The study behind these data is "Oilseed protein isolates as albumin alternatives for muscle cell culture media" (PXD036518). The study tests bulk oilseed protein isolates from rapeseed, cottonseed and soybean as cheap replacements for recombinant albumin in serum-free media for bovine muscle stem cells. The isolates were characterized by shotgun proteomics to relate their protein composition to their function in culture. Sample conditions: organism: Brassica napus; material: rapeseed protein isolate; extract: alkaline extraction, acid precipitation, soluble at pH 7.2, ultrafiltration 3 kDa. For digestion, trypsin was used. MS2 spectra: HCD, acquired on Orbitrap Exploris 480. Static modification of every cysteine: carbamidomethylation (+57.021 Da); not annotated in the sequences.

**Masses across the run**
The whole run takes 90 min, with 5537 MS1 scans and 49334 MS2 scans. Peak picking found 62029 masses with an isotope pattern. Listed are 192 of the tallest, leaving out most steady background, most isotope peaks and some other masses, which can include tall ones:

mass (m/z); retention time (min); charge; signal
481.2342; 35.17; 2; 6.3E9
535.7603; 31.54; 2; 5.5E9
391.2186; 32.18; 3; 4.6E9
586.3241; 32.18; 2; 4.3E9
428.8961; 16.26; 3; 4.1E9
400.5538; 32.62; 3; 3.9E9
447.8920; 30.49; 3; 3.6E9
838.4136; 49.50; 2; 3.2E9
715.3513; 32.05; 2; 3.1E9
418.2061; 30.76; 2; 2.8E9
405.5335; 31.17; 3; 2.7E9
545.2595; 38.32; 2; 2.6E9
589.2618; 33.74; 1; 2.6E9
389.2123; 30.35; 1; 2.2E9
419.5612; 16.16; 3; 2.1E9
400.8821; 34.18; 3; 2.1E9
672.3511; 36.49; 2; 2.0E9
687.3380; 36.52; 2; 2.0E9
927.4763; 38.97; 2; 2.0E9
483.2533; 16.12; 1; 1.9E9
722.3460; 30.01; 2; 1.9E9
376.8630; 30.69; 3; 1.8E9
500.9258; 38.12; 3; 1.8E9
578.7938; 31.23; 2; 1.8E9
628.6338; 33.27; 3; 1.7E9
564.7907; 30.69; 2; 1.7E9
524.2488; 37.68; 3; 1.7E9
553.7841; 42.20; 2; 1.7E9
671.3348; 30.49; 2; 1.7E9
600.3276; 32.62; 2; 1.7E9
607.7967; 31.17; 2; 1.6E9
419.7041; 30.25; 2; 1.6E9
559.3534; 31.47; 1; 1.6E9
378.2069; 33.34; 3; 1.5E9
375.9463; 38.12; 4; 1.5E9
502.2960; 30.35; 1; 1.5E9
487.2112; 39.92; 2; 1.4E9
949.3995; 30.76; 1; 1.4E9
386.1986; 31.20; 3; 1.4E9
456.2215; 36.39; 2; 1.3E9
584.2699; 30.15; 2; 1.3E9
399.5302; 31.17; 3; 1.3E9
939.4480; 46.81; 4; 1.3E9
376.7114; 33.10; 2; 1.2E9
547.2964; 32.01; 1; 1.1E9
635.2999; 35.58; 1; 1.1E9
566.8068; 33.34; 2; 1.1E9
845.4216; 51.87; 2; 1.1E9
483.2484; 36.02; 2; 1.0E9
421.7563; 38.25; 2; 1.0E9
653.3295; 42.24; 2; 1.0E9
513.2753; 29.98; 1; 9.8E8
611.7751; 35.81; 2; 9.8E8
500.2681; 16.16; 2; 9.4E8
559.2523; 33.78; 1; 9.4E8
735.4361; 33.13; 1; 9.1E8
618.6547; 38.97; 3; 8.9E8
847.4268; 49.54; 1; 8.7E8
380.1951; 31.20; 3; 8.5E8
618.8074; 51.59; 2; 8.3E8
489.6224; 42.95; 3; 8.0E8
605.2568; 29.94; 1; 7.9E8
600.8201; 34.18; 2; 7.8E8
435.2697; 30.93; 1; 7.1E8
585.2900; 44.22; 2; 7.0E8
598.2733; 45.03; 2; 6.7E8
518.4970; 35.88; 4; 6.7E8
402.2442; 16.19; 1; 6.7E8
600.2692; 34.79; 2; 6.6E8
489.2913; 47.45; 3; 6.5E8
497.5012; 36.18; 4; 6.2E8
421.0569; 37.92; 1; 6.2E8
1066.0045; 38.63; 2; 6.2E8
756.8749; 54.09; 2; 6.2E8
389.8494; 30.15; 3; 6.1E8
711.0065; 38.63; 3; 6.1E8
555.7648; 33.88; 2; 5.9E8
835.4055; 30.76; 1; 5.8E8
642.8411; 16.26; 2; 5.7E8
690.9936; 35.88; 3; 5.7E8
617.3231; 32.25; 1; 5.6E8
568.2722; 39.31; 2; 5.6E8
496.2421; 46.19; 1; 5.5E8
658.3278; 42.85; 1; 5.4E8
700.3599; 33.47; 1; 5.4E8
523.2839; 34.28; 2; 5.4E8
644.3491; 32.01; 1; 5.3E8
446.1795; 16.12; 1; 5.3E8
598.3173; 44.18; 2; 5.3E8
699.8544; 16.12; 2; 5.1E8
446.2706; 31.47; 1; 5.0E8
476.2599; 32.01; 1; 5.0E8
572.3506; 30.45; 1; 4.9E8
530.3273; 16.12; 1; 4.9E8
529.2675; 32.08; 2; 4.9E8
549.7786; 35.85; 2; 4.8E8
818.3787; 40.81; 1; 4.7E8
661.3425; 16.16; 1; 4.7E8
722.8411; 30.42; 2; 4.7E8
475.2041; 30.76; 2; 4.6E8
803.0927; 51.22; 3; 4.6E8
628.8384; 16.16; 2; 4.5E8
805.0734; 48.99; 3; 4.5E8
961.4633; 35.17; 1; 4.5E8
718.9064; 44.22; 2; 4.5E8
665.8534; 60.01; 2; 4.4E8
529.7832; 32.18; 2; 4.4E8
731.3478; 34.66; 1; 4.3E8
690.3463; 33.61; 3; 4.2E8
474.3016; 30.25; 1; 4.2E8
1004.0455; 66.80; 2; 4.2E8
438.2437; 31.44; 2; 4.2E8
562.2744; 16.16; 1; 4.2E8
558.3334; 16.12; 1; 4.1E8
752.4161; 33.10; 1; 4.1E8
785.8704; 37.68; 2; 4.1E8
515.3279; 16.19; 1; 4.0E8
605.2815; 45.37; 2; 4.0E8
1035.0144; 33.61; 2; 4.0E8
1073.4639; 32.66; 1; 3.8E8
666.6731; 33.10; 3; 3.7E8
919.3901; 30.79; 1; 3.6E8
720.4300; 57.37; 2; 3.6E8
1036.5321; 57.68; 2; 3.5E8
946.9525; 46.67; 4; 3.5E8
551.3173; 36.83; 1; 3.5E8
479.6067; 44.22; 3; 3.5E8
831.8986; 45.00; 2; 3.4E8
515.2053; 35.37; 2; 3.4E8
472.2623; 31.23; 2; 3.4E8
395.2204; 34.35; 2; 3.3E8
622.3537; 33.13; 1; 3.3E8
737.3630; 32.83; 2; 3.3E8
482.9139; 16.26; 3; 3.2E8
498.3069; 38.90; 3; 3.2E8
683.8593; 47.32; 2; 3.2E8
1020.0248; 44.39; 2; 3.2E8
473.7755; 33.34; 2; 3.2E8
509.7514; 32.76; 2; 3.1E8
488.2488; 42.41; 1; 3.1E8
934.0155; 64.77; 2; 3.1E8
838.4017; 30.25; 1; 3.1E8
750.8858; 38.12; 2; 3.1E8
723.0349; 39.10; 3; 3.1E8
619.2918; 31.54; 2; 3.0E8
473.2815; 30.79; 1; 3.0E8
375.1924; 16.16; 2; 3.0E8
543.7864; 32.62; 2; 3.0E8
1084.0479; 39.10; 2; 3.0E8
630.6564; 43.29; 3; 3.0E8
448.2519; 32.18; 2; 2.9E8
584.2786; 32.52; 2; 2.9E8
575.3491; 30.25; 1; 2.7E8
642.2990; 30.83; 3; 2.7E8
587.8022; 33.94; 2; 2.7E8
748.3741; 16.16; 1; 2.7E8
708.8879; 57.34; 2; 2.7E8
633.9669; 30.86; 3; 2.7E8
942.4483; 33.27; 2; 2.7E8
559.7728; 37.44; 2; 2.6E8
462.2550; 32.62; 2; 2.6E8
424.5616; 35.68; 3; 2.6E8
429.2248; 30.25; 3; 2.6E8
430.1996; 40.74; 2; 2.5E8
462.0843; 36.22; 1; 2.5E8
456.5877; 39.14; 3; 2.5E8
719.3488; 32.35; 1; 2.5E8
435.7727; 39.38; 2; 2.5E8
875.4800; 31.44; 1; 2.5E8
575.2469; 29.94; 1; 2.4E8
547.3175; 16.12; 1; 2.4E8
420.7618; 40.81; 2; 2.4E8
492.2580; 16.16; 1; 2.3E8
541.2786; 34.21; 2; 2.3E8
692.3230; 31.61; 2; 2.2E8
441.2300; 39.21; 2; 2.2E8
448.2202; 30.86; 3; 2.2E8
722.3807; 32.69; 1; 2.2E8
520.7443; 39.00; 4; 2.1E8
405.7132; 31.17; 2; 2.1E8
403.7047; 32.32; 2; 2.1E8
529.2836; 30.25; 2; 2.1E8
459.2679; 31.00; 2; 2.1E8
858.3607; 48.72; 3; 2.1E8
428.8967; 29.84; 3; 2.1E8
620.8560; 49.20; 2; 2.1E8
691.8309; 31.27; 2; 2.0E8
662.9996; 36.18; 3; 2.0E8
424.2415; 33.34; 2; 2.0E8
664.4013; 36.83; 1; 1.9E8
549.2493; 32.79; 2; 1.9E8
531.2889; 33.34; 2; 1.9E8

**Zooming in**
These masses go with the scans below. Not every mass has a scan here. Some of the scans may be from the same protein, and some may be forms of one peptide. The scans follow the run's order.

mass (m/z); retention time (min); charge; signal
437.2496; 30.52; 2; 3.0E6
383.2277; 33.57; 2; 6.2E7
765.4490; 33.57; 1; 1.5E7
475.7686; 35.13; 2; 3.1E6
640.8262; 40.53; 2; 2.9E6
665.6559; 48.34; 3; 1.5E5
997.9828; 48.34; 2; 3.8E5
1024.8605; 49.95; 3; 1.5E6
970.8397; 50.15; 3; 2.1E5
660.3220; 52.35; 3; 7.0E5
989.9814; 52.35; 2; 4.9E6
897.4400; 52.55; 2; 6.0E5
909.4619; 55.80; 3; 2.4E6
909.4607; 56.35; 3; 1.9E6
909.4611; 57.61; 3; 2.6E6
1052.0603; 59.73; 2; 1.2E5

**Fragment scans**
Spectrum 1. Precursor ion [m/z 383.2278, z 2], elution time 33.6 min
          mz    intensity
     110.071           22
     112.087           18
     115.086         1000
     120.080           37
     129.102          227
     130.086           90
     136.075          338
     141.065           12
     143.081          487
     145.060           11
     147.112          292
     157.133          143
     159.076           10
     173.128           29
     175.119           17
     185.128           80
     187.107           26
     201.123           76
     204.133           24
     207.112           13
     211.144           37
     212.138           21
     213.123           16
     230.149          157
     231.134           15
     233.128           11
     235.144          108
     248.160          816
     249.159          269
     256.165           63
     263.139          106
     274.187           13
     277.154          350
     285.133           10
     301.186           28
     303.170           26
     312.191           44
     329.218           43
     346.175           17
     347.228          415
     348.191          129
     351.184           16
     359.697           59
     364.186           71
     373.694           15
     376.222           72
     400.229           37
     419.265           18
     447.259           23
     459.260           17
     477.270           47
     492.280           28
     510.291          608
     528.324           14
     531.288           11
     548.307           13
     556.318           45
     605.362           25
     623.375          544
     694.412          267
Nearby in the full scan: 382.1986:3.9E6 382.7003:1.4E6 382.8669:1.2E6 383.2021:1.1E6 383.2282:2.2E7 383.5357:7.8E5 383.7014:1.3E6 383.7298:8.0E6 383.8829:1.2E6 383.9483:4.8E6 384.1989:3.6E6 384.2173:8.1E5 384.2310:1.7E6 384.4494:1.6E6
Fragment ions: 147.112 is y1 +K, 248.160 is y2 +T, 347.228 is y3 +V, 510.291 is y4 +Y, 623.375 is y5 +L, 312.191 is y5²⁺, 694.412 is y6 +A, 143.081 is b2 +AA, 256.165 is b3 +L, 129.102 is y1-H2O, 130.086 is y1-NH3, 230.149 is y2-H2O, 231.134 is y2-NH3, 329.218 is y3-H2O, 492.280 is y4-H2O, 605.362 is y5-H2O, 115.086 is a2, 157.133 is int(AL-CO), 173.128 is int(VT-CO), 185.128 is int(AL), 201.123 is int(VT), 235.144 is int(YV-CO), 249.159 is int(LY-CO), 263.139 is int(YV), 277.154 is int(LY), 346.175 is int(YVT-H2O), 348.191 is int(ALY), 364.186 is int(YVT), 376.222 is int(LYV), 447.259 is int(ALYV), 477.270 is int(LYVT), 136.075 is immonium Y
Assignment: AALYVTK - firm, 99%
From: Cruciferin CRU4 (CRU4, P33522)

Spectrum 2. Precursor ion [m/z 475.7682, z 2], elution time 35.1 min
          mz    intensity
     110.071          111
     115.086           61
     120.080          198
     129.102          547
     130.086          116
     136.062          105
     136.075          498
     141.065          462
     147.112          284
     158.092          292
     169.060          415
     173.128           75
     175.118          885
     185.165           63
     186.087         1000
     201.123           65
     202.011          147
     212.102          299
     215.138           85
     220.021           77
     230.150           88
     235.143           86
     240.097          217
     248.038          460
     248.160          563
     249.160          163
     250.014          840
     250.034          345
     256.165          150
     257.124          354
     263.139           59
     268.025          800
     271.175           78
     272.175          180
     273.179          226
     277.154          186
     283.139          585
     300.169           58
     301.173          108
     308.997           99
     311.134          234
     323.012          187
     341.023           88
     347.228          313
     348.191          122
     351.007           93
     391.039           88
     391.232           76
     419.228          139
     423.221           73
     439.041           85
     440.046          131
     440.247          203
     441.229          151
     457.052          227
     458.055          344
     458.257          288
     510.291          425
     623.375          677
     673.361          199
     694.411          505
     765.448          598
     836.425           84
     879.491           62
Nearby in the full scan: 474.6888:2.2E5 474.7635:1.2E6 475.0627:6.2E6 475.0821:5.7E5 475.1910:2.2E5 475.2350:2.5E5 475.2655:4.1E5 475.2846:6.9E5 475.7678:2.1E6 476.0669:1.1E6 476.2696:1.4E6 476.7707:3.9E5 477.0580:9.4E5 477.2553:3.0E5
Compared with scan 1, the neutral mass is about 185.08 Da heavier. Recurring here: scan 1's y1, y2, y3, y4, y5 and y6.
Fragment ions: 147.112 is y1 +K, 248.160 is y2 +T, 347.228 is y3 +V, 510.291 is y4 +Y, 623.375 is y5 +L, 694.411 is y6 +A, 765.448 is y7 +A, 879.491 is y8 +N, 440.247 is y8²⁺, 186.087 is b2 +AN, 257.124 is b3 +A, 129.102 is y1-H2O, 130.086 is y1-NH3, 230.150 is y2-H2O, 169.060 is b2-NH3, 240.097 is b3-NH3, 311.134 is b4-NH3, 158.092 is a2, 173.128 is int(VT-CO), 201.123 is int(VT), 235.143 is int(YV-CO), 249.160 is int(LY-CO), 256.165 is int(AAL), 263.139 is int(YV), 277.154 is int(LY), 348.191 is int(ALY), 419.228 is int(AALY), 136.075 is immonium Y
Assignment: ANAALYVTK - firm, 99%
From: Cruciferin CRU4 (CRU4, P33522)

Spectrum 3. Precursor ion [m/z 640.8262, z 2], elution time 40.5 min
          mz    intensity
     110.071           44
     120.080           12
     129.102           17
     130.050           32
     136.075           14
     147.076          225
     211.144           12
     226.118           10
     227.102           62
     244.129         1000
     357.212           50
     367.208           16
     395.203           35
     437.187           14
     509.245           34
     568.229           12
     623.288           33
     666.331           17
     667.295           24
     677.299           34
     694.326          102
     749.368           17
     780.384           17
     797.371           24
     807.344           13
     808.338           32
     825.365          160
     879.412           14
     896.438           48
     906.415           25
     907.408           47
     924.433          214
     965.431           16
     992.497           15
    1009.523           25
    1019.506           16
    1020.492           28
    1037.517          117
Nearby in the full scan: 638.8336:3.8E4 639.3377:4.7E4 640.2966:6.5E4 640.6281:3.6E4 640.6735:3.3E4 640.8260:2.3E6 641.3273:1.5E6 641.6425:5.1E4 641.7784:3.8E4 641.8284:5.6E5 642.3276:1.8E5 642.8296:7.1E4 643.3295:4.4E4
Fragment ions: 147.076 is y1 +Q, 244.129 is y2 +P, 357.212 is y3 +L, 395.203 is b4, 509.245 is b5 +N, 623.288 is b6 +N, 694.326 is b7 +A, 825.365 is b8 +M, 924.433 is b9 +V, 1037.517 is b10 +L, 130.050 is y1-NH3, 226.118 is y2-H2O, 227.102 is y2-NH3, 677.299 is b7-NH3, 808.338 is b8-NH3, 906.415 is b9-H2O, 907.408 is b9-NH3, 1019.506 is b10-H2O, 1020.492 is b10-NH3, 367.208 is a4, 666.331 is a7, 797.371 is a8, 896.438 is a9, 1009.523 is a10, 211.144 is int(LP), 437.187 is int(HNNA), 110.071 is immonium H
Assignment: GSIHNNAMVLPQ - firm, 99%
From: Cruciferin CRU4 (CRU4, P33522)

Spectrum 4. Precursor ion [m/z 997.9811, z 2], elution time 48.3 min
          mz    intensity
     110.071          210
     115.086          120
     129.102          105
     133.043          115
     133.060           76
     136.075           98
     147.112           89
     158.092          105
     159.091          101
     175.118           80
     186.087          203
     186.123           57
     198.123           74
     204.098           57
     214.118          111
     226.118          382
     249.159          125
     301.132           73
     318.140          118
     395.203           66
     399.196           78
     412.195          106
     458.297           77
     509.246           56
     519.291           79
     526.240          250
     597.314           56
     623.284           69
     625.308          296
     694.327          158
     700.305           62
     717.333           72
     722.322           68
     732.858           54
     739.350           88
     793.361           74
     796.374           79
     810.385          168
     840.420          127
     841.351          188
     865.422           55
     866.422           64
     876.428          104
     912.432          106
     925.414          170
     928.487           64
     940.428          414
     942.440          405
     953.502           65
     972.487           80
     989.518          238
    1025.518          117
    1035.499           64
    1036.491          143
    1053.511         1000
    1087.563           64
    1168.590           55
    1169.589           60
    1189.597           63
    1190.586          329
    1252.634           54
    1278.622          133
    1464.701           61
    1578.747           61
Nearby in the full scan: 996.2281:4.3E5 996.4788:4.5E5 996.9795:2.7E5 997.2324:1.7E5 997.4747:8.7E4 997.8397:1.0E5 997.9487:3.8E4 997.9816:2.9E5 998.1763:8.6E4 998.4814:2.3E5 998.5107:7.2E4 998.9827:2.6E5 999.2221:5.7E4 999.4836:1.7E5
Compared with scan 3, the neutral mass is about 714.31 Da heavier. Shared peaks include that scan's b4, b5, b6 and b7.
Fragment ions: 133.060 is y1 +N, 204.098 is y2 +A, 318.140 is y3 +N, 717.333 is y6 +WNV, 942.440 is y8 +PQ, 395.203 is b4, 509.246 is b5 +N, 623.284 is b6 +N, 694.327 is b7 +A, 940.428 is b9 +M[Oxidation]V, 1053.511 is b10 +L, 1278.622 is b12 +PQ, 1464.701 is b13 +W, 732.858 is b13²⁺, 1578.747 is b14 +N, 186.087 is y2-H2O, 399.196 is y4-H2O, 700.305 is y6-NH3, 925.414 is y8-NH3, 876.428 is b9-CH4SO, 989.518 is b10-CH4SO, 1035.499 is b10-H2O, 1036.491 is b10-NH3, 912.432 is a9, 1025.518 is a10, 186.123 is int(NV-CO), 198.123 is int(PQ-CO), 214.118 is int(NV), 226.118 is int(PQ), 412.195 is int(PQW), 526.240 is int(PQWN), 625.308 is int(PQWNV), 739.350 is int(PQWNVN), 110.071 is immonium H, 159.091 is immonium W
Assignment: GSIHNNAM[Oxidation]VLPQWNVNAN - firm, 99%
From: Cruciferin CRU4 (CRU4, P33522)

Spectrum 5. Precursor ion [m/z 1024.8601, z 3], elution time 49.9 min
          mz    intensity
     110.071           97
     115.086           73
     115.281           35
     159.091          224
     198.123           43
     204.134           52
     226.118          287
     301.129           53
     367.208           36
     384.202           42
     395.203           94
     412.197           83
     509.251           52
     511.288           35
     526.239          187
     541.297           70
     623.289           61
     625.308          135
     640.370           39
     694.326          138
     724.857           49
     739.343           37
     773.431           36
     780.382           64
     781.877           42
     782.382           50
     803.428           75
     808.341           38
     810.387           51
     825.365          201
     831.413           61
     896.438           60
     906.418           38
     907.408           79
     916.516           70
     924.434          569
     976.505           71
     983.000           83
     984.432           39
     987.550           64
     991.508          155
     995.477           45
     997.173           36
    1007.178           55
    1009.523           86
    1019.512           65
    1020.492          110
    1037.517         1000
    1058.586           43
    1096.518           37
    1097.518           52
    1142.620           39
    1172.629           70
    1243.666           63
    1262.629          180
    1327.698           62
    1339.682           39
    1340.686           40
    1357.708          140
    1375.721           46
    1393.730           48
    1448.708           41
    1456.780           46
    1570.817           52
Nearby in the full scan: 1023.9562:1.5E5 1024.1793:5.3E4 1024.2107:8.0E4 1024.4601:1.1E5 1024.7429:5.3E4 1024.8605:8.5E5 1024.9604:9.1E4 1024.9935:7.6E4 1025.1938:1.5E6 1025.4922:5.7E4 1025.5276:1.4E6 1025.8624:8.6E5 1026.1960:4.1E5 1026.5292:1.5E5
Fragment ions: none
Assignment: unidentified

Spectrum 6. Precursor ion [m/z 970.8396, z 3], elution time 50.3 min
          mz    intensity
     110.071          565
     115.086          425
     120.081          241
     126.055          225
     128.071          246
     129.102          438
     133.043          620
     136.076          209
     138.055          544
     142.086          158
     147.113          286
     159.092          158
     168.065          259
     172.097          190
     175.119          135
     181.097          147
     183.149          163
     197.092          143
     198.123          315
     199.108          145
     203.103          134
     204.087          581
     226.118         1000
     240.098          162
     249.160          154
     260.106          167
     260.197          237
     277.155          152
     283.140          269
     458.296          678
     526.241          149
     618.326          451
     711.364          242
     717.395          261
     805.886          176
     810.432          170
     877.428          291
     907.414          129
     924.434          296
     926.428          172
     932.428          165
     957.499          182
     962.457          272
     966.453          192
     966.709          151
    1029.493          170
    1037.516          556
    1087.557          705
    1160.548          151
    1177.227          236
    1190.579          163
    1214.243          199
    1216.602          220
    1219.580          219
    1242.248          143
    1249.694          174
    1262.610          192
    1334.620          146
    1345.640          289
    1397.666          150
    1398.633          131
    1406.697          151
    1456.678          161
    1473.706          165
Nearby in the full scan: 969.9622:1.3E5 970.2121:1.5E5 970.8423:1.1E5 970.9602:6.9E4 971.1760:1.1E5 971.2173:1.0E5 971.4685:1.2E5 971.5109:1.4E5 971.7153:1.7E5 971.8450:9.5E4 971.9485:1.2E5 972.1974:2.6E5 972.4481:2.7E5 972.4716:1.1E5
Fragment ions: 147.113 is y1 +K, 1249.694 is y12, 924.434 is b9, 1037.516 is b10 +L, 129.102 is y1-H2O, 907.414 is b9-NH3, 110.071 is immonium H, 136.076 is immonium Y, 159.092 is immonium W
Assignment: GSIHNNAMVLPQWNVNANAALYVTKGK - tentative, 60%
From: Cruciferin CRU4 (CRU4, P33522), if the peptide is right

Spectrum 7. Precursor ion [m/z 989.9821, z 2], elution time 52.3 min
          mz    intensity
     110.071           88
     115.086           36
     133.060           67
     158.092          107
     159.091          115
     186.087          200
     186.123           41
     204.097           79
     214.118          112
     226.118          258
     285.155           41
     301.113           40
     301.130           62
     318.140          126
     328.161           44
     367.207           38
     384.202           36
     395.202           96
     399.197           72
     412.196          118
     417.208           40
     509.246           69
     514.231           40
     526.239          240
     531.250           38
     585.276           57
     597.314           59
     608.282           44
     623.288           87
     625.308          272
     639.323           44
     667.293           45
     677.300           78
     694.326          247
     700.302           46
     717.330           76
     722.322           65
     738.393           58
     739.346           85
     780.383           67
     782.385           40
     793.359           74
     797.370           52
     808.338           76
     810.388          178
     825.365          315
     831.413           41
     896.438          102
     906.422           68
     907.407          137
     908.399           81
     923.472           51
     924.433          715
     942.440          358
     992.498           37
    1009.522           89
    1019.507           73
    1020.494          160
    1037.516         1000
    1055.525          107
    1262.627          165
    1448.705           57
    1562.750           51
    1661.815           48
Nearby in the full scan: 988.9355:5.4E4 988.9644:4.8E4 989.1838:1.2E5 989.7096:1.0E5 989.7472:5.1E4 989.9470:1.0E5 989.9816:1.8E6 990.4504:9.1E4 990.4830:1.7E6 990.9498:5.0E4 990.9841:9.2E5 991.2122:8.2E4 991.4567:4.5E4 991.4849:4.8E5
Against scan 4, the neutral mass is about 16.00 Da lighter. Shared peaks include that scan's b5, b6, b7, y1, y2, y3, y6 and y8. Shifted by that mass: that scan's b9 to 924.433, b10 to 1037.516, b12 to 1262.627, b13 to 1448.705, b14 to 1562.750.
Fragment ions: 133.060 is y1 +N, 204.097 is y2 +A, 318.140 is y3 +N, 417.208 is y4 +V, 531.250 is y5 +N, 717.330 is y6 +W, 942.440 is y8 +PQ, 1055.525 is y9 +L, 395.202 is b4, 509.246 is b5 +N, 623.288 is b6 +N, 694.326 is b7 +A, 825.365 is b8 +M, 924.433 is b9 +V, 1037.516 is b10 +L, 1262.627 is b12 +PQ, 1448.705 is b13 +W, 1562.750 is b14 +N, 1661.815 is b15 +V, 831.413 is b15²⁺, 186.087 is y2-H2O, 301.113 is y3-NH3, 399.197 is y4-H2O, 700.302 is y6-NH3, 677.300 is b7-NH3, 808.338 is b8-NH3, 906.422 is b9-H2O, 907.407 is b9-NH3, 1019.507 is b10-H2O, 1020.494 is b10-NH3, 367.207 is a4, 797.370 is a8, 896.438 is a9, 1009.522 is a10, 186.123 is int(NV-CO), 214.118 is int(NV), 226.118 is int(PQ), 285.155 is int(VNA), 301.130 is int(WN), 328.161 is int(NVN), 412.196 is int(PQW), 526.239 is int(PQWN), 625.308 is int(PQWNV), 739.346 is int(PQWNVN), 110.071 is immonium H, 159.091 is immonium W
Assignment: GSIHNNAMVLPQWNVNAN - firm, 99%
From: Cruciferin CRU4 (CRU4, P33522)

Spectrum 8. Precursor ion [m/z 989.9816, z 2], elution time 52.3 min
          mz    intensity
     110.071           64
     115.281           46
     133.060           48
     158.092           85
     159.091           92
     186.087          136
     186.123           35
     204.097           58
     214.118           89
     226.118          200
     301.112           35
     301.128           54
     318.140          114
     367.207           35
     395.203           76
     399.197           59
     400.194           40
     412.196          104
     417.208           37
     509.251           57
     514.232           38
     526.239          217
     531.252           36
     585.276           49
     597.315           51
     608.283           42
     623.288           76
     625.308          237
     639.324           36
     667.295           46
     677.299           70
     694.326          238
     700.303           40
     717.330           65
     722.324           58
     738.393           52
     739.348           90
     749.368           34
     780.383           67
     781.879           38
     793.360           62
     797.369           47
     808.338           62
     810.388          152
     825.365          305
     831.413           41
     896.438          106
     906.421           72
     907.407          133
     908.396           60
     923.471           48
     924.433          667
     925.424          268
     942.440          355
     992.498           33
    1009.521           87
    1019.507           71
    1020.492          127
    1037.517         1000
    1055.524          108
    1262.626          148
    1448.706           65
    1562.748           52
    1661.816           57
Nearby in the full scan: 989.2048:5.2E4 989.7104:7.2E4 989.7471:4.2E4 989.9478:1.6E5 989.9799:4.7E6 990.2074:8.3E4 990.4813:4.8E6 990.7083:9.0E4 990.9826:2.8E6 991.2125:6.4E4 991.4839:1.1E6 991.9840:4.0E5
The same precursor as scan 7 and at about the same time. Recurring here: scan 7's y1, y2, y3, y4, y5, y6, y8 and y9.
Fragment ions: 133.060 is y1 +N, 204.097 is y2 +A, 318.140 is y3 +N, 417.208 is y4 +V, 531.252 is y5 +N, 717.330 is y6 +W, 942.440 is y8 +PQ, 1055.524 is y9 +L, 395.203 is b4, 623.288 is b6 +NN, 694.326 is b7 +A, 825.365 is b8 +M, 924.433 is b9 +V, 1037.517 is b10 +L, 1262.626 is b12 +PQ, 1448.706 is b13 +W, 1562.748 is b14 +N, 781.879 is b14²⁺, 1661.816 is b15 +V, 831.413 is b15²⁺, 186.087 is y2-H2O, 301.112 is y3-NH3, 399.197 is y4-H2O, 700.303 is y6-NH3, 677.299 is b7-NH3, 808.338 is b8-NH3, 906.421 is b9-H2O, 907.407 is b9-NH3, 1019.507 is b10-H2O, 1020.492 is b10-NH3, 367.207 is a4, 797.369 is a8, 896.438 is a9, 1009.521 is a10, 186.123 is int(NV-CO), 214.118 is int(NV), 226.118 is int(PQ), 301.128 is int(WN), 400.194 is int(WNV), 412.196 is int(PQW), 526.239 is int(PQWN), 625.308 is int(PQWNV), 739.348 is int(PQWNVN), 110.071 is immonium H, 159.091 is immonium W
Assignment: GSIHNNAMVLPQWNVNAN - firm, 99%
From: Cruciferin CRU4 (CRU4, P33522)

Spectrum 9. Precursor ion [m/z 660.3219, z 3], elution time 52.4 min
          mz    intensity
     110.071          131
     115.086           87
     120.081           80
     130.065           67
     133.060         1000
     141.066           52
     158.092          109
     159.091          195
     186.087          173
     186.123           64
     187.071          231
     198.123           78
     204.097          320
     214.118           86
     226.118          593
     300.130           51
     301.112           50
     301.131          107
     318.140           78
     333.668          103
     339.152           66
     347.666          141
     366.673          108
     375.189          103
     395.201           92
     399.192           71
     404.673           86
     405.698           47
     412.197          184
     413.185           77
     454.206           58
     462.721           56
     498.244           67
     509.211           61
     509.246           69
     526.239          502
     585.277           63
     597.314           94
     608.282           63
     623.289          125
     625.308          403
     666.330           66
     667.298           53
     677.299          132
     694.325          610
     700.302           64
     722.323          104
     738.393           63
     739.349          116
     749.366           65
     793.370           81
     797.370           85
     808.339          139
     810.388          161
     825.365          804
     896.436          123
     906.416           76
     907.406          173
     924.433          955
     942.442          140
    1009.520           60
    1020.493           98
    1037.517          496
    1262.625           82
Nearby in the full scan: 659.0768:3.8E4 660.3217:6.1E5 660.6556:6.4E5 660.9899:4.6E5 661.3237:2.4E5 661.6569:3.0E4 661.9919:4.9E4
The same neutral mass as scan 8, at another charge and at about the same time. Recurring here: scan 8's b8, b9, b10, b12, y1, y2, y3 and y8.
Fragment ions: 133.060 is y1 +N, 204.097 is y2 +A, 318.140 is y3 +N, 942.442 is y8, 395.201 is b4, 509.246 is b5 +N, 623.289 is b6 +N, 694.325 is b7 +A, 347.666 is b7²⁺, 825.365 is b8 +M, 413.185 is b8²⁺, 924.433 is b9 +V, 462.721 is b9²⁺, 1037.517 is b10 +L, 1262.625 is b12 +PQ, 186.087 is y2-H2O, 187.071 is y2-NH3, 300.130 is y3-H2O, 301.112 is y3-NH3, 700.302 is y6-NH3, 677.299 is b7-NH3, 339.152 is b7-NH3²⁺, 808.339 is b8-NH3, 404.673 is b8-NH3²⁺, 906.416 is b9-H2O, 907.406 is b9-NH3, 454.206 is b9-NH3²⁺, 1020.493 is b10-NH3, 666.330 is a7, 797.370 is a8, 896.436 is a9, 1009.520 is a10, 186.123 is int(NV-CO), 198.123 is int(PQ-CO), 214.118 is int(NV), 226.118 is int(PQ), 301.131 is int(WN), 412.197 is int(PQW), 526.239 is int(PQWN), 625.308 is int(PQWNV), 739.349 is int(PQWNVN), 110.071 is immonium H, 159.091 is immonium W
Assignment: GSIHNNAMVLPQWNVNAN - firm, 99%
From: Cruciferin CRU4 (CRU4, P33522)

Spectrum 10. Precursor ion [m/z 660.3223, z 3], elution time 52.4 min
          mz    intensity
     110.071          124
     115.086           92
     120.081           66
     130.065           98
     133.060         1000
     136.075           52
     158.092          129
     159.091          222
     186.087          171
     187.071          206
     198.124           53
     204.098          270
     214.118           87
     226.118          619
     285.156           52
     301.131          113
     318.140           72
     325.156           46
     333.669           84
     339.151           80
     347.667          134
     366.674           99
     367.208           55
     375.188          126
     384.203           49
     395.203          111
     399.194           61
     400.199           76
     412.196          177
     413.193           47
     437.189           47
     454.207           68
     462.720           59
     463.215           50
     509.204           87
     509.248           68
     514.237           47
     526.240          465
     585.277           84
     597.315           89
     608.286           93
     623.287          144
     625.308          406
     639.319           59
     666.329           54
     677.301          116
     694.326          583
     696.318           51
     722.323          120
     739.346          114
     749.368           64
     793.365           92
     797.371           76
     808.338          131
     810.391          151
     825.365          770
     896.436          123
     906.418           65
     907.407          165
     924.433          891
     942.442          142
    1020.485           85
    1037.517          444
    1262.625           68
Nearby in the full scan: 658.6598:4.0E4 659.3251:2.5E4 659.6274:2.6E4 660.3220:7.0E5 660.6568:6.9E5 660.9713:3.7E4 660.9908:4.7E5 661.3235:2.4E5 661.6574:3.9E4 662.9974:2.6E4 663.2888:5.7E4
The same precursor as scan 9 and at about the same time. Recurring here: that scan's b9, b9²⁺, b10, b12, y1, y2, y3 and y8.
Fragment ions: 133.060 is y1 +N, 204.098 is y2 +A, 318.140 is y3 +N, 942.442 is y8, 395.203 is b4, 509.248 is b5 +N, 623.287 is b6 +N, 694.326 is b7 +A, 347.667 is b7²⁺, 825.365 is b8 +M, 924.433 is b9 +V, 462.720 is b9²⁺, 1037.517 is b10 +L, 1262.625 is b12 +PQ, 186.087 is y2-H2O, 187.071 is y2-NH3, 399.194 is y4-H2O, 677.301 is b7-NH3, 339.151 is b7-NH3²⁺, 808.338 is b8-NH3, 906.418 is b9-H2O, 907.407 is b9-NH3, 454.207 is b9-NH3²⁺, 1020.485 is b10-NH3, 367.208 is a4, 666.329 is a7, 797.371 is a8, 896.436 is a9, 198.124 is int(PQ-CO), 214.118 is int(NV), 226.118 is int(PQ), 285.156 is int(VNA), 301.131 is int(WN), 400.199 is int(WNV), 412.196 is int(PQW), 437.189 is int(HNNA), 514.237 is int(WNVN), 526.240 is int(PQWN), 625.308 is int(PQWNV), 739.346 is int(PQWNVN), 110.071 is immonium H, 159.091 is immonium W
Assignment: GSIHNNAMVLPQWNVNAN - firm, 99%
From: Cruciferin CRU4 (CRU4, P33522)

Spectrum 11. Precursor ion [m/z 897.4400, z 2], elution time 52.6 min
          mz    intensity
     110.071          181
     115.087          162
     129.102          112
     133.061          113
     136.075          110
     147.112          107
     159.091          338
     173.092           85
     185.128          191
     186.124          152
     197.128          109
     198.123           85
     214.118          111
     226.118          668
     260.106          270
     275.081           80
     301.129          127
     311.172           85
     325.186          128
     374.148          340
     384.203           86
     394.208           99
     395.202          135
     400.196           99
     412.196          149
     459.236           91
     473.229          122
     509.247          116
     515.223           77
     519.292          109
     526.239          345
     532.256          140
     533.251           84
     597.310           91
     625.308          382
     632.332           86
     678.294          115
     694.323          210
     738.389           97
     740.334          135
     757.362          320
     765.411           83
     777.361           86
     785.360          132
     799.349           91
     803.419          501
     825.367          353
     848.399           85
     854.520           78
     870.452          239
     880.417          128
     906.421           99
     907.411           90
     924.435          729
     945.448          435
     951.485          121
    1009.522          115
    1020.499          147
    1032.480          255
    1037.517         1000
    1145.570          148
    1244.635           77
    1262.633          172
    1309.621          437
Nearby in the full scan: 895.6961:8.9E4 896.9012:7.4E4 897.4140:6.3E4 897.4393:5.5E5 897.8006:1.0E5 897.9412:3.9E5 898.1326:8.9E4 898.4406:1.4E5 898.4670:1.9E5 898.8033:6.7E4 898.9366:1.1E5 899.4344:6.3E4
Relative to scan 9, this peptide measures about 185.08 Da lighter. Recurring here: scan 9's b4, b5, b7, b8, b9, b10, b12 and y1. Moved by the same mass: that scan's y8 to 757.362 (y6 here).
Fragment ions: 133.061 is y1 +N, 532.256 is y4 +WNV, 757.362 is y6 +PQ, 870.452 is y7 +L, 395.202 is b4, 509.247 is b5 +N, 694.323 is b7 +NA, 825.367 is b8 +M, 924.435 is b9 +V, 1037.517 is b10 +L, 1262.633 is b12 +PQ, 214.118 is y2-H2O, 515.223 is y4-NH3, 740.334 is y6-NH3, 906.421 is b9-H2O, 907.411 is b9-NH3, 1020.499 is b10-NH3, 1244.635 is b12-H2O, 1009.522 is a10, 400.196 is int(WNV), 412.196 is int(PQW), 526.239 is int(PQWN), 625.308 is int(PQWNV), 110.071 is immonium H, 159.091 is immonium W
Assignment: GSIHNNAMVLPQWNVN - firm, 99%
From: Cruciferin CRU4 (CRU4, P33522)

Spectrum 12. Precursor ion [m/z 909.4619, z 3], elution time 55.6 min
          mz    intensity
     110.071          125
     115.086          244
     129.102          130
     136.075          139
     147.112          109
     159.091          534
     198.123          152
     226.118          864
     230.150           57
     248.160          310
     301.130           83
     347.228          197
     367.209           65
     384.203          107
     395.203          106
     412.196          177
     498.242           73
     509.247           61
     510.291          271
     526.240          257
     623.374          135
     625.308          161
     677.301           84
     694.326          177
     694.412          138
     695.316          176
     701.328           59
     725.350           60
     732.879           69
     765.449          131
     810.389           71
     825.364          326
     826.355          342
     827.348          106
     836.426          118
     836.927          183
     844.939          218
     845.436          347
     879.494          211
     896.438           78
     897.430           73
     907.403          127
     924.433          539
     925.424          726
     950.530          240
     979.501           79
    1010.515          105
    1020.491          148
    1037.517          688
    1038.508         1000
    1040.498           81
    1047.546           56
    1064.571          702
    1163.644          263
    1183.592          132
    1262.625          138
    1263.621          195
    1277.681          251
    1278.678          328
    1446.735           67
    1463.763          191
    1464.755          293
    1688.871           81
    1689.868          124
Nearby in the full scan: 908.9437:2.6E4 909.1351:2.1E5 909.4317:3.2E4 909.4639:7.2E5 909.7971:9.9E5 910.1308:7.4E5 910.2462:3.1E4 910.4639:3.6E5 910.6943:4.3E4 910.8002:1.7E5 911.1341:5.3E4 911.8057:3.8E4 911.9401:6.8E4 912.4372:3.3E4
Fragment ions: 147.112 is y1 +K, 248.160 is y2 +T, 347.228 is y3 +V, 510.291 is y4 +Y, 623.374 is y5 +L, 694.412 is y6 +A, 765.449 is y7 +A, 879.494 is y8 +N, 950.530 is y9 +A, 1064.571 is y10 +N, 1163.644 is y11 +V, 1277.681 is y12 +N, 1463.763 is y13 +W, 1688.871 is y15 +PQ, 844.939 is y15²⁺, 395.203 is b4, 509.247 is b5 +N, 695.316 is b7 +N[Deamidated]A, 826.355 is b8 +M, 925.424 is b9 +V, 1038.508 is b10 +L, 1263.621 is b12 +PQ, 725.350 is b13²⁺ +W, 129.102 is y1-H2O, 1047.546 is y10-NH3, 1446.735 is y13-NH3, 836.426 is y15-NH3²⁺, 677.301 is b7-H2O, 907.403 is b9-H2O, 1020.491 is b10-H2O, 230.150 is a3, 367.209 is a4, 897.430 is a9, 198.123 is int(PQ-CO), 226.118 is int(PQ), 301.130 is int(WN), 412.196 is int(PQW), 526.240 is int(PQWN), 625.308 is int(PQWNV), 110.071 is immonium H, 136.075 is immonium Y, 159.091 is immonium W, 836.927 is y15-NH3²⁺+i, 845.436 is y15²⁺+i, 1278.678 is y12+i, 1464.755 is y13+i, 1689.868 is y15+i
Assignment: GSIHNN[Deamidated]AMVLPQWNVNANAALYVTK - tentative, 45%; or GSIHNNAMVLPQ[Deamidated]WNVNANAALYVTK - speculative, 20%; or GSIHNNAMVLPQWNVNANAALYVTK picked at isotope +1 - speculative, 10%; or GSIHNNAMVLPQWN[Deamidated]VNANAALYVTK - speculative, 5%
From: Cruciferin CRU4 (CRU4, P33522), if the peptide is right

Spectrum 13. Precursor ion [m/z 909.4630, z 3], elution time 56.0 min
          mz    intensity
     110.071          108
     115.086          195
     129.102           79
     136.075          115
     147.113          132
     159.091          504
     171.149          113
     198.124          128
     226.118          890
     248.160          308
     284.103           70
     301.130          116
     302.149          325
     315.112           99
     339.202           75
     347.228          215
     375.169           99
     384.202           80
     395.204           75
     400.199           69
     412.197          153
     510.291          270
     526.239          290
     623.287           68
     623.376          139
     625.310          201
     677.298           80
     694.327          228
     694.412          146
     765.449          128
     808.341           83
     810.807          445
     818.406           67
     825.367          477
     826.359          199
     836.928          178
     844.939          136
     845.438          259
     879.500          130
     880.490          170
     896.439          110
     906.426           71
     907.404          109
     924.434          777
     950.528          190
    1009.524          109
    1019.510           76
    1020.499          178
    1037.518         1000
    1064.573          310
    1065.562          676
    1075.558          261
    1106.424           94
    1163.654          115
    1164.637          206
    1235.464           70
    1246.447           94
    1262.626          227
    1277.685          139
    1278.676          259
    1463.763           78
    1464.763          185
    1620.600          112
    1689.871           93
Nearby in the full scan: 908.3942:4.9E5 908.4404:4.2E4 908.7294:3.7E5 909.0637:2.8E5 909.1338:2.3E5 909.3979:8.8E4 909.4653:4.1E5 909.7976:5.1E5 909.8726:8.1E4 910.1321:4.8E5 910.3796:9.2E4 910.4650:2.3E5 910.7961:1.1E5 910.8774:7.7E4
Fragment ions: 147.113 is y1 +K, 248.160 is y2 +T, 347.228 is y3 +V, 510.291 is y4 +Y, 623.376 is y5 +L, 694.412 is y6 +A, 765.449 is y7 +A, 879.500 is y8 +N, 950.528 is y9 +A, 1065.562 is y10 +N[Deamidated], 1164.637 is y11 +V, 1278.676 is y12 +N, 1689.871 is y15 +PQW, 845.438 is y15²⁺, 395.204 is b4, 623.287 is b6 +NN, 694.327 is b7 +A, 825.367 is b8 +M, 924.434 is b9 +V, 1037.518 is b10 +L, 1262.626 is b12 +PQ, 129.102 is y1-H2O, 836.928 is y15-NH3²⁺, 677.298 is b7-NH3, 808.341 is b8-NH3, 906.426 is b9-H2O, 907.404 is b9-NH3, 1019.510 is b10-H2O, 1020.499 is b10-NH3, 896.439 is a9, 1009.524 is a10, 198.124 is int(PQ-CO), 226.118 is int(PQ), 301.130 is int(WN), 339.202 is int(LPQ), 400.199 is int(WNV), 412.197 is int(PQW), 526.239 is int(PQWN), 625.310 is int(PQWNV), 110.071 is immonium H, 136.075 is immonium Y, 159.091 is immonium W
Assignment: GSIHNNAMVLPQWNVN[Deamidated]ANAALYVTK - tentative, 45%; or GSIHNNAMVLPQWNVNANAALYVTK picked at isotope +1 - speculative, 35%; or GSIHNNAMVLPQWN[Deamidated]VNANAALYVTK - speculative, 20%
From: Cruciferin CRU4 (CRU4, P33522)

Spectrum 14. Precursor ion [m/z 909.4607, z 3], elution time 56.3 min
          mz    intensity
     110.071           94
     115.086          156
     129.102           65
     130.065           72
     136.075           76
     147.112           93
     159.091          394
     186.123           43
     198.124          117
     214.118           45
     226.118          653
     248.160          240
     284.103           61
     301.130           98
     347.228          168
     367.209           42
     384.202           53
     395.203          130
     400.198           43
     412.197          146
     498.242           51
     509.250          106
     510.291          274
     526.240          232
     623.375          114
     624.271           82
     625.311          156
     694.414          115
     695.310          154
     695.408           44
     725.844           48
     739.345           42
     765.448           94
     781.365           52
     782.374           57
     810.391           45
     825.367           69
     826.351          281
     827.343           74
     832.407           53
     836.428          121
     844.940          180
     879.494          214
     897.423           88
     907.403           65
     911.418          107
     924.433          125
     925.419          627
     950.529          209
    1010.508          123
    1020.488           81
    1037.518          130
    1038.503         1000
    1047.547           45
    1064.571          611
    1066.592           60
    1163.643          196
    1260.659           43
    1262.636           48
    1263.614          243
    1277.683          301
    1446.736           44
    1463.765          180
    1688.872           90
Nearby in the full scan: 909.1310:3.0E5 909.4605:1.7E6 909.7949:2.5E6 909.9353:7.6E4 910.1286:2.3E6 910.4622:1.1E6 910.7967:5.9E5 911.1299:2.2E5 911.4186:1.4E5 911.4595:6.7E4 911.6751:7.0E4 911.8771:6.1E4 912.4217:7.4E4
Relative to scan 2, this peptide measures about 1775.84 Da heavier. Recurring here: that scan's y1, y2, y3, y4, y5, y6, y7 and y8.
Fragment ions: 147.112 is y1 +K, 248.160 is y2 +T, 347.228 is y3 +V, 510.291 is y4 +Y, 623.375 is y5 +L, 694.414 is y6 +A, 765.448 is y7 +A, 879.494 is y8 +N, 950.529 is y9 +A, 1064.571 is y10 +N, 1163.643 is y11 +V, 1277.683 is y12 +N, 1463.765 is y13 +W, 1688.872 is y15 +PQ, 844.940 is y15²⁺, 395.203 is b4, 509.250 is b5 +N, 624.271 is b6 +N[Deamidated], 695.310 is b7 +A, 826.351 is b8 +M, 925.419 is b9 +V, 1038.503 is b10 +L, 1263.614 is b12 +PQ, 782.374 is b14²⁺ +WN, 129.102 is y1-H2O, 1047.547 is y10-NH3, 1260.659 is y12-NH3, 1446.736 is y13-NH3, 836.428 is y15-NH3²⁺, 907.403 is b9-H2O, 1020.488 is b10-H2O, 367.209 is a4, 897.423 is a9, 1010.508 is a10, 186.123 is int(NV-CO), 198.124 is int(PQ-CO), 214.118 is int(NV), 226.118 is int(PQ), 301.130 is int(WN), 400.198 is int(WNV), 412.197 is int(PQW), 526.240 is int(PQWN), 625.311 is int(PQWNV), 110.071 is immonium H, 136.075 is immonium Y, 159.091 is immonium W
Assignment: GSIHNN[Deamidated]AMVLPQWNVNANAALYVTK - good, 90%; or GSIHN[Deamidated]NAMVLPQWNVNANAALYVTK - speculative, 5%
From: Cruciferin CRU4 (CRU4, P33522)

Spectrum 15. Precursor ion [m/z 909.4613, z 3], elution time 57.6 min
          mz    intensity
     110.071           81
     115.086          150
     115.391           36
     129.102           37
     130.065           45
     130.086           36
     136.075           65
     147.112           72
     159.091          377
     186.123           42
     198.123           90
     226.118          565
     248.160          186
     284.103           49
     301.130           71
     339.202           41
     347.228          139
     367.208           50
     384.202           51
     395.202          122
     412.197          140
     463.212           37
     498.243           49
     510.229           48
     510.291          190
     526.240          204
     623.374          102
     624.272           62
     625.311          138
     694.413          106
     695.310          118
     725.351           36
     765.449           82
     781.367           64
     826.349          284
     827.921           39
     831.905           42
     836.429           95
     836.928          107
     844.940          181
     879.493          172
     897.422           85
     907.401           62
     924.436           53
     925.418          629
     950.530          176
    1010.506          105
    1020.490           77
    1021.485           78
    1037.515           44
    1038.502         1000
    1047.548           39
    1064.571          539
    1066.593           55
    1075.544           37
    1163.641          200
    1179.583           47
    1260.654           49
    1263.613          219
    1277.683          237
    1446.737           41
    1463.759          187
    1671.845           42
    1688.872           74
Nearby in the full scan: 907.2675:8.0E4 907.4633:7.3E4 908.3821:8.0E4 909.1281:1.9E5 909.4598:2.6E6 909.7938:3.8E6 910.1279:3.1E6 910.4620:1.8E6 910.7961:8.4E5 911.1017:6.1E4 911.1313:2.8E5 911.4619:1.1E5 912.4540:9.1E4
Same precursor as scan 14. A modification may sit on another residue here, which would move the fragments between the two sites. Recurring here: that scan's y8, y9, y10, y11, y12, y13, y15 and y15²⁺.
Fragment ions: 147.112 is y1 +K, 248.160 is y2 +T, 347.228 is y3 +V, 510.291 is y4 +Y, 623.374 is y5 +L, 694.413 is y6 +A, 765.449 is y7 +A, 879.493 is y8 +N, 950.530 is y9 +A, 1064.571 is y10 +N, 1163.641 is y11 +V, 1277.683 is y12 +N, 1463.759 is y13 +W, 1688.872 is y15 +PQ, 844.940 is y15²⁺, 395.202 is b4, 510.229 is b5 +N[Deamidated], 624.272 is b6 +N, 695.310 is b7 +A, 826.349 is b8 +M, 925.418 is b9 +V, 463.212 is b9²⁺, 1038.502 is b10 +L, 1263.613 is b12 +PQ, 725.351 is b13²⁺ +W, 831.905 is b15²⁺ +NV, 924.436 is b17²⁺ +NA, 129.102 is y1-H2O, 130.086 is y1-NH3, 1047.548 is y10-NH3, 1260.654 is y12-NH3, 1446.737 is y13-NH3, 1671.845 is y15-NH3, 836.429 is y15-NH3²⁺, 907.401 is b9-H2O, 1020.490 is b10-H2O, 367.208 is a4, 897.422 is a9, 1010.506 is a10, 198.123 is int(PQ-CO), 226.118 is int(PQ), 301.130 is int(WN), 339.202 is int(LPQ), 412.197 is int(PQW), 526.240 is int(PQWN), 625.311 is int(PQWNV), 110.071 is immonium H, 136.075 is immonium Y, 159.091 is immonium W, 836.928 is y15-NH3²⁺+i, 1021.485 is b10-H2O+i
Assignment: GSIHN[Deamidated]NAMVLPQWNVNANAALYVTK - good, 90%; or GSIHNN[Deamidated]AMVLPQWNVNANAALYVTK - speculative, 5%
From: Cruciferin CRU4 (CRU4, P33522)

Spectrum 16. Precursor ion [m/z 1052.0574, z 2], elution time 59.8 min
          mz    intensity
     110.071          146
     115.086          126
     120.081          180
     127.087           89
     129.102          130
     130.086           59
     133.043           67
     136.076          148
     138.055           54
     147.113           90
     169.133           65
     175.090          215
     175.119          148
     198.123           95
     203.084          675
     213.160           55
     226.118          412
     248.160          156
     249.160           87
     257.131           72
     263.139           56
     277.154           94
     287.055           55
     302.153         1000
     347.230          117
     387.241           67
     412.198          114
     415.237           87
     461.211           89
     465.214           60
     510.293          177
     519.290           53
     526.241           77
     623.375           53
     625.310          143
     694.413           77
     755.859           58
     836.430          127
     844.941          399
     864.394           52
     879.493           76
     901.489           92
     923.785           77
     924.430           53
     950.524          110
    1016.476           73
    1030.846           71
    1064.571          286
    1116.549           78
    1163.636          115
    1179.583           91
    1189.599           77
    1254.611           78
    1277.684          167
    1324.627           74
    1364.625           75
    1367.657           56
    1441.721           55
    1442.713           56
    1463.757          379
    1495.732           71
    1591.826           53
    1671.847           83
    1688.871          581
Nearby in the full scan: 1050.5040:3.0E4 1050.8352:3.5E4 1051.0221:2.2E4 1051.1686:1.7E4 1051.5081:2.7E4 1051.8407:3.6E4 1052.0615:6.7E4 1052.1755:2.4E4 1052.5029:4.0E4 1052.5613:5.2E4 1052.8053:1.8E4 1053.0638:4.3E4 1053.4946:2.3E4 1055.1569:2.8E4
Compared with scan 2, this peptide measures about 1152.58 Da heavier. The peaks in common include scan 2's y1, y2, y3, y4, y5, y6 and y8.
Fragment ions: 147.113 is y1 +K, 248.160 is y2 +T, 347.230 is y3 +V, 510.293 is y4 +Y, 623.375 is y5 +L, 694.413 is y6 +A, 879.493 is y8 +NA, 950.524 is y9 +A, 1064.571 is y10 +N, 1163.636 is y11 +V, 1277.684 is y12 +N, 1463.757 is y13 +W, 1591.826 is y14 +Q, 1688.871 is y15 +P, 844.941 is y15²⁺, 901.489 is y16²⁺ +L, 203.084 is b2 +AM, 302.153 is b3 +V, 415.237 is b4 +L, 129.102 is y1-H2O, 130.086 is y1-NH3, 1671.847 is y15-NH3, 836.430 is y15-NH3²⁺, 175.090 is a2, 387.241 is a4, 198.123 is int(PQ-CO), 213.160 is int(VL), 226.118 is int(PQ), 249.160 is int(LY-CO), 263.139 is int(YV), 277.154 is int(LY), 412.198 is int(PQW), 526.241 is int(PQWN), 625.310 is int(PQWNV), 136.076 is immonium Y
Assignment: AMVLPQWNVNANAALYVTK - firm, 99%
From: Cruciferin CRU4 (CRU4, P33522)

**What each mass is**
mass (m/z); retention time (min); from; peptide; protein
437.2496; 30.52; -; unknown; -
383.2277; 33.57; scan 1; AALYVTK; CRU4
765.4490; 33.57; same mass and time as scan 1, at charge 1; AALYVTK; CRU4
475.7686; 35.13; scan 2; ANAALYVTK; CRU4
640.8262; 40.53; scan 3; GSIHNNAMVLPQ; CRU4
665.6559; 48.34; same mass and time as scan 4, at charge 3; GSIHNNAM[Oxidation]VLPQWNVNAN; CRU4
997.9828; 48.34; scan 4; GSIHNNAM[Oxidation]VLPQWNVNAN; CRU4
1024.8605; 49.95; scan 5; unknown; -
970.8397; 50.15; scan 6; GSIHNNAMVLPQWNVNANAALYVTKGK (uncertain); CRU4, if the peptide is right
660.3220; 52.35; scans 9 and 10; GSIHNNAMVLPQWNVNAN; CRU4
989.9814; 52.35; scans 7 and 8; GSIHNNAMVLPQWNVNAN; CRU4
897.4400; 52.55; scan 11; GSIHNNAMVLPQWNVN; CRU4
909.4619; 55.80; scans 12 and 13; GSIHNNAMVLPQWNVN[Deamidated]ANAALYVTK (modification uncertain); CRU4
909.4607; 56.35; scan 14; GSIHNN[Deamidated]AMVLPQWNVNANAALYVTK (site uncertain); CRU4
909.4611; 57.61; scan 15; GSIHN[Deamidated]NAMVLPQWNVNANAALYVTK (site uncertain); CRU4
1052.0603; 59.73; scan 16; AMVLPQWNVNANAALYVTK; CRU4

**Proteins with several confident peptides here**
- Scans 1, 2, 3, 4, 7, 8, 9, 10, 11, 13, 14, 15 and 16: 7 peptides of Cruciferin CRU4 (CRU4, P33522). These scans cover residues 328-352 of its 465 residues. Scans 6 and 12 may belong here too.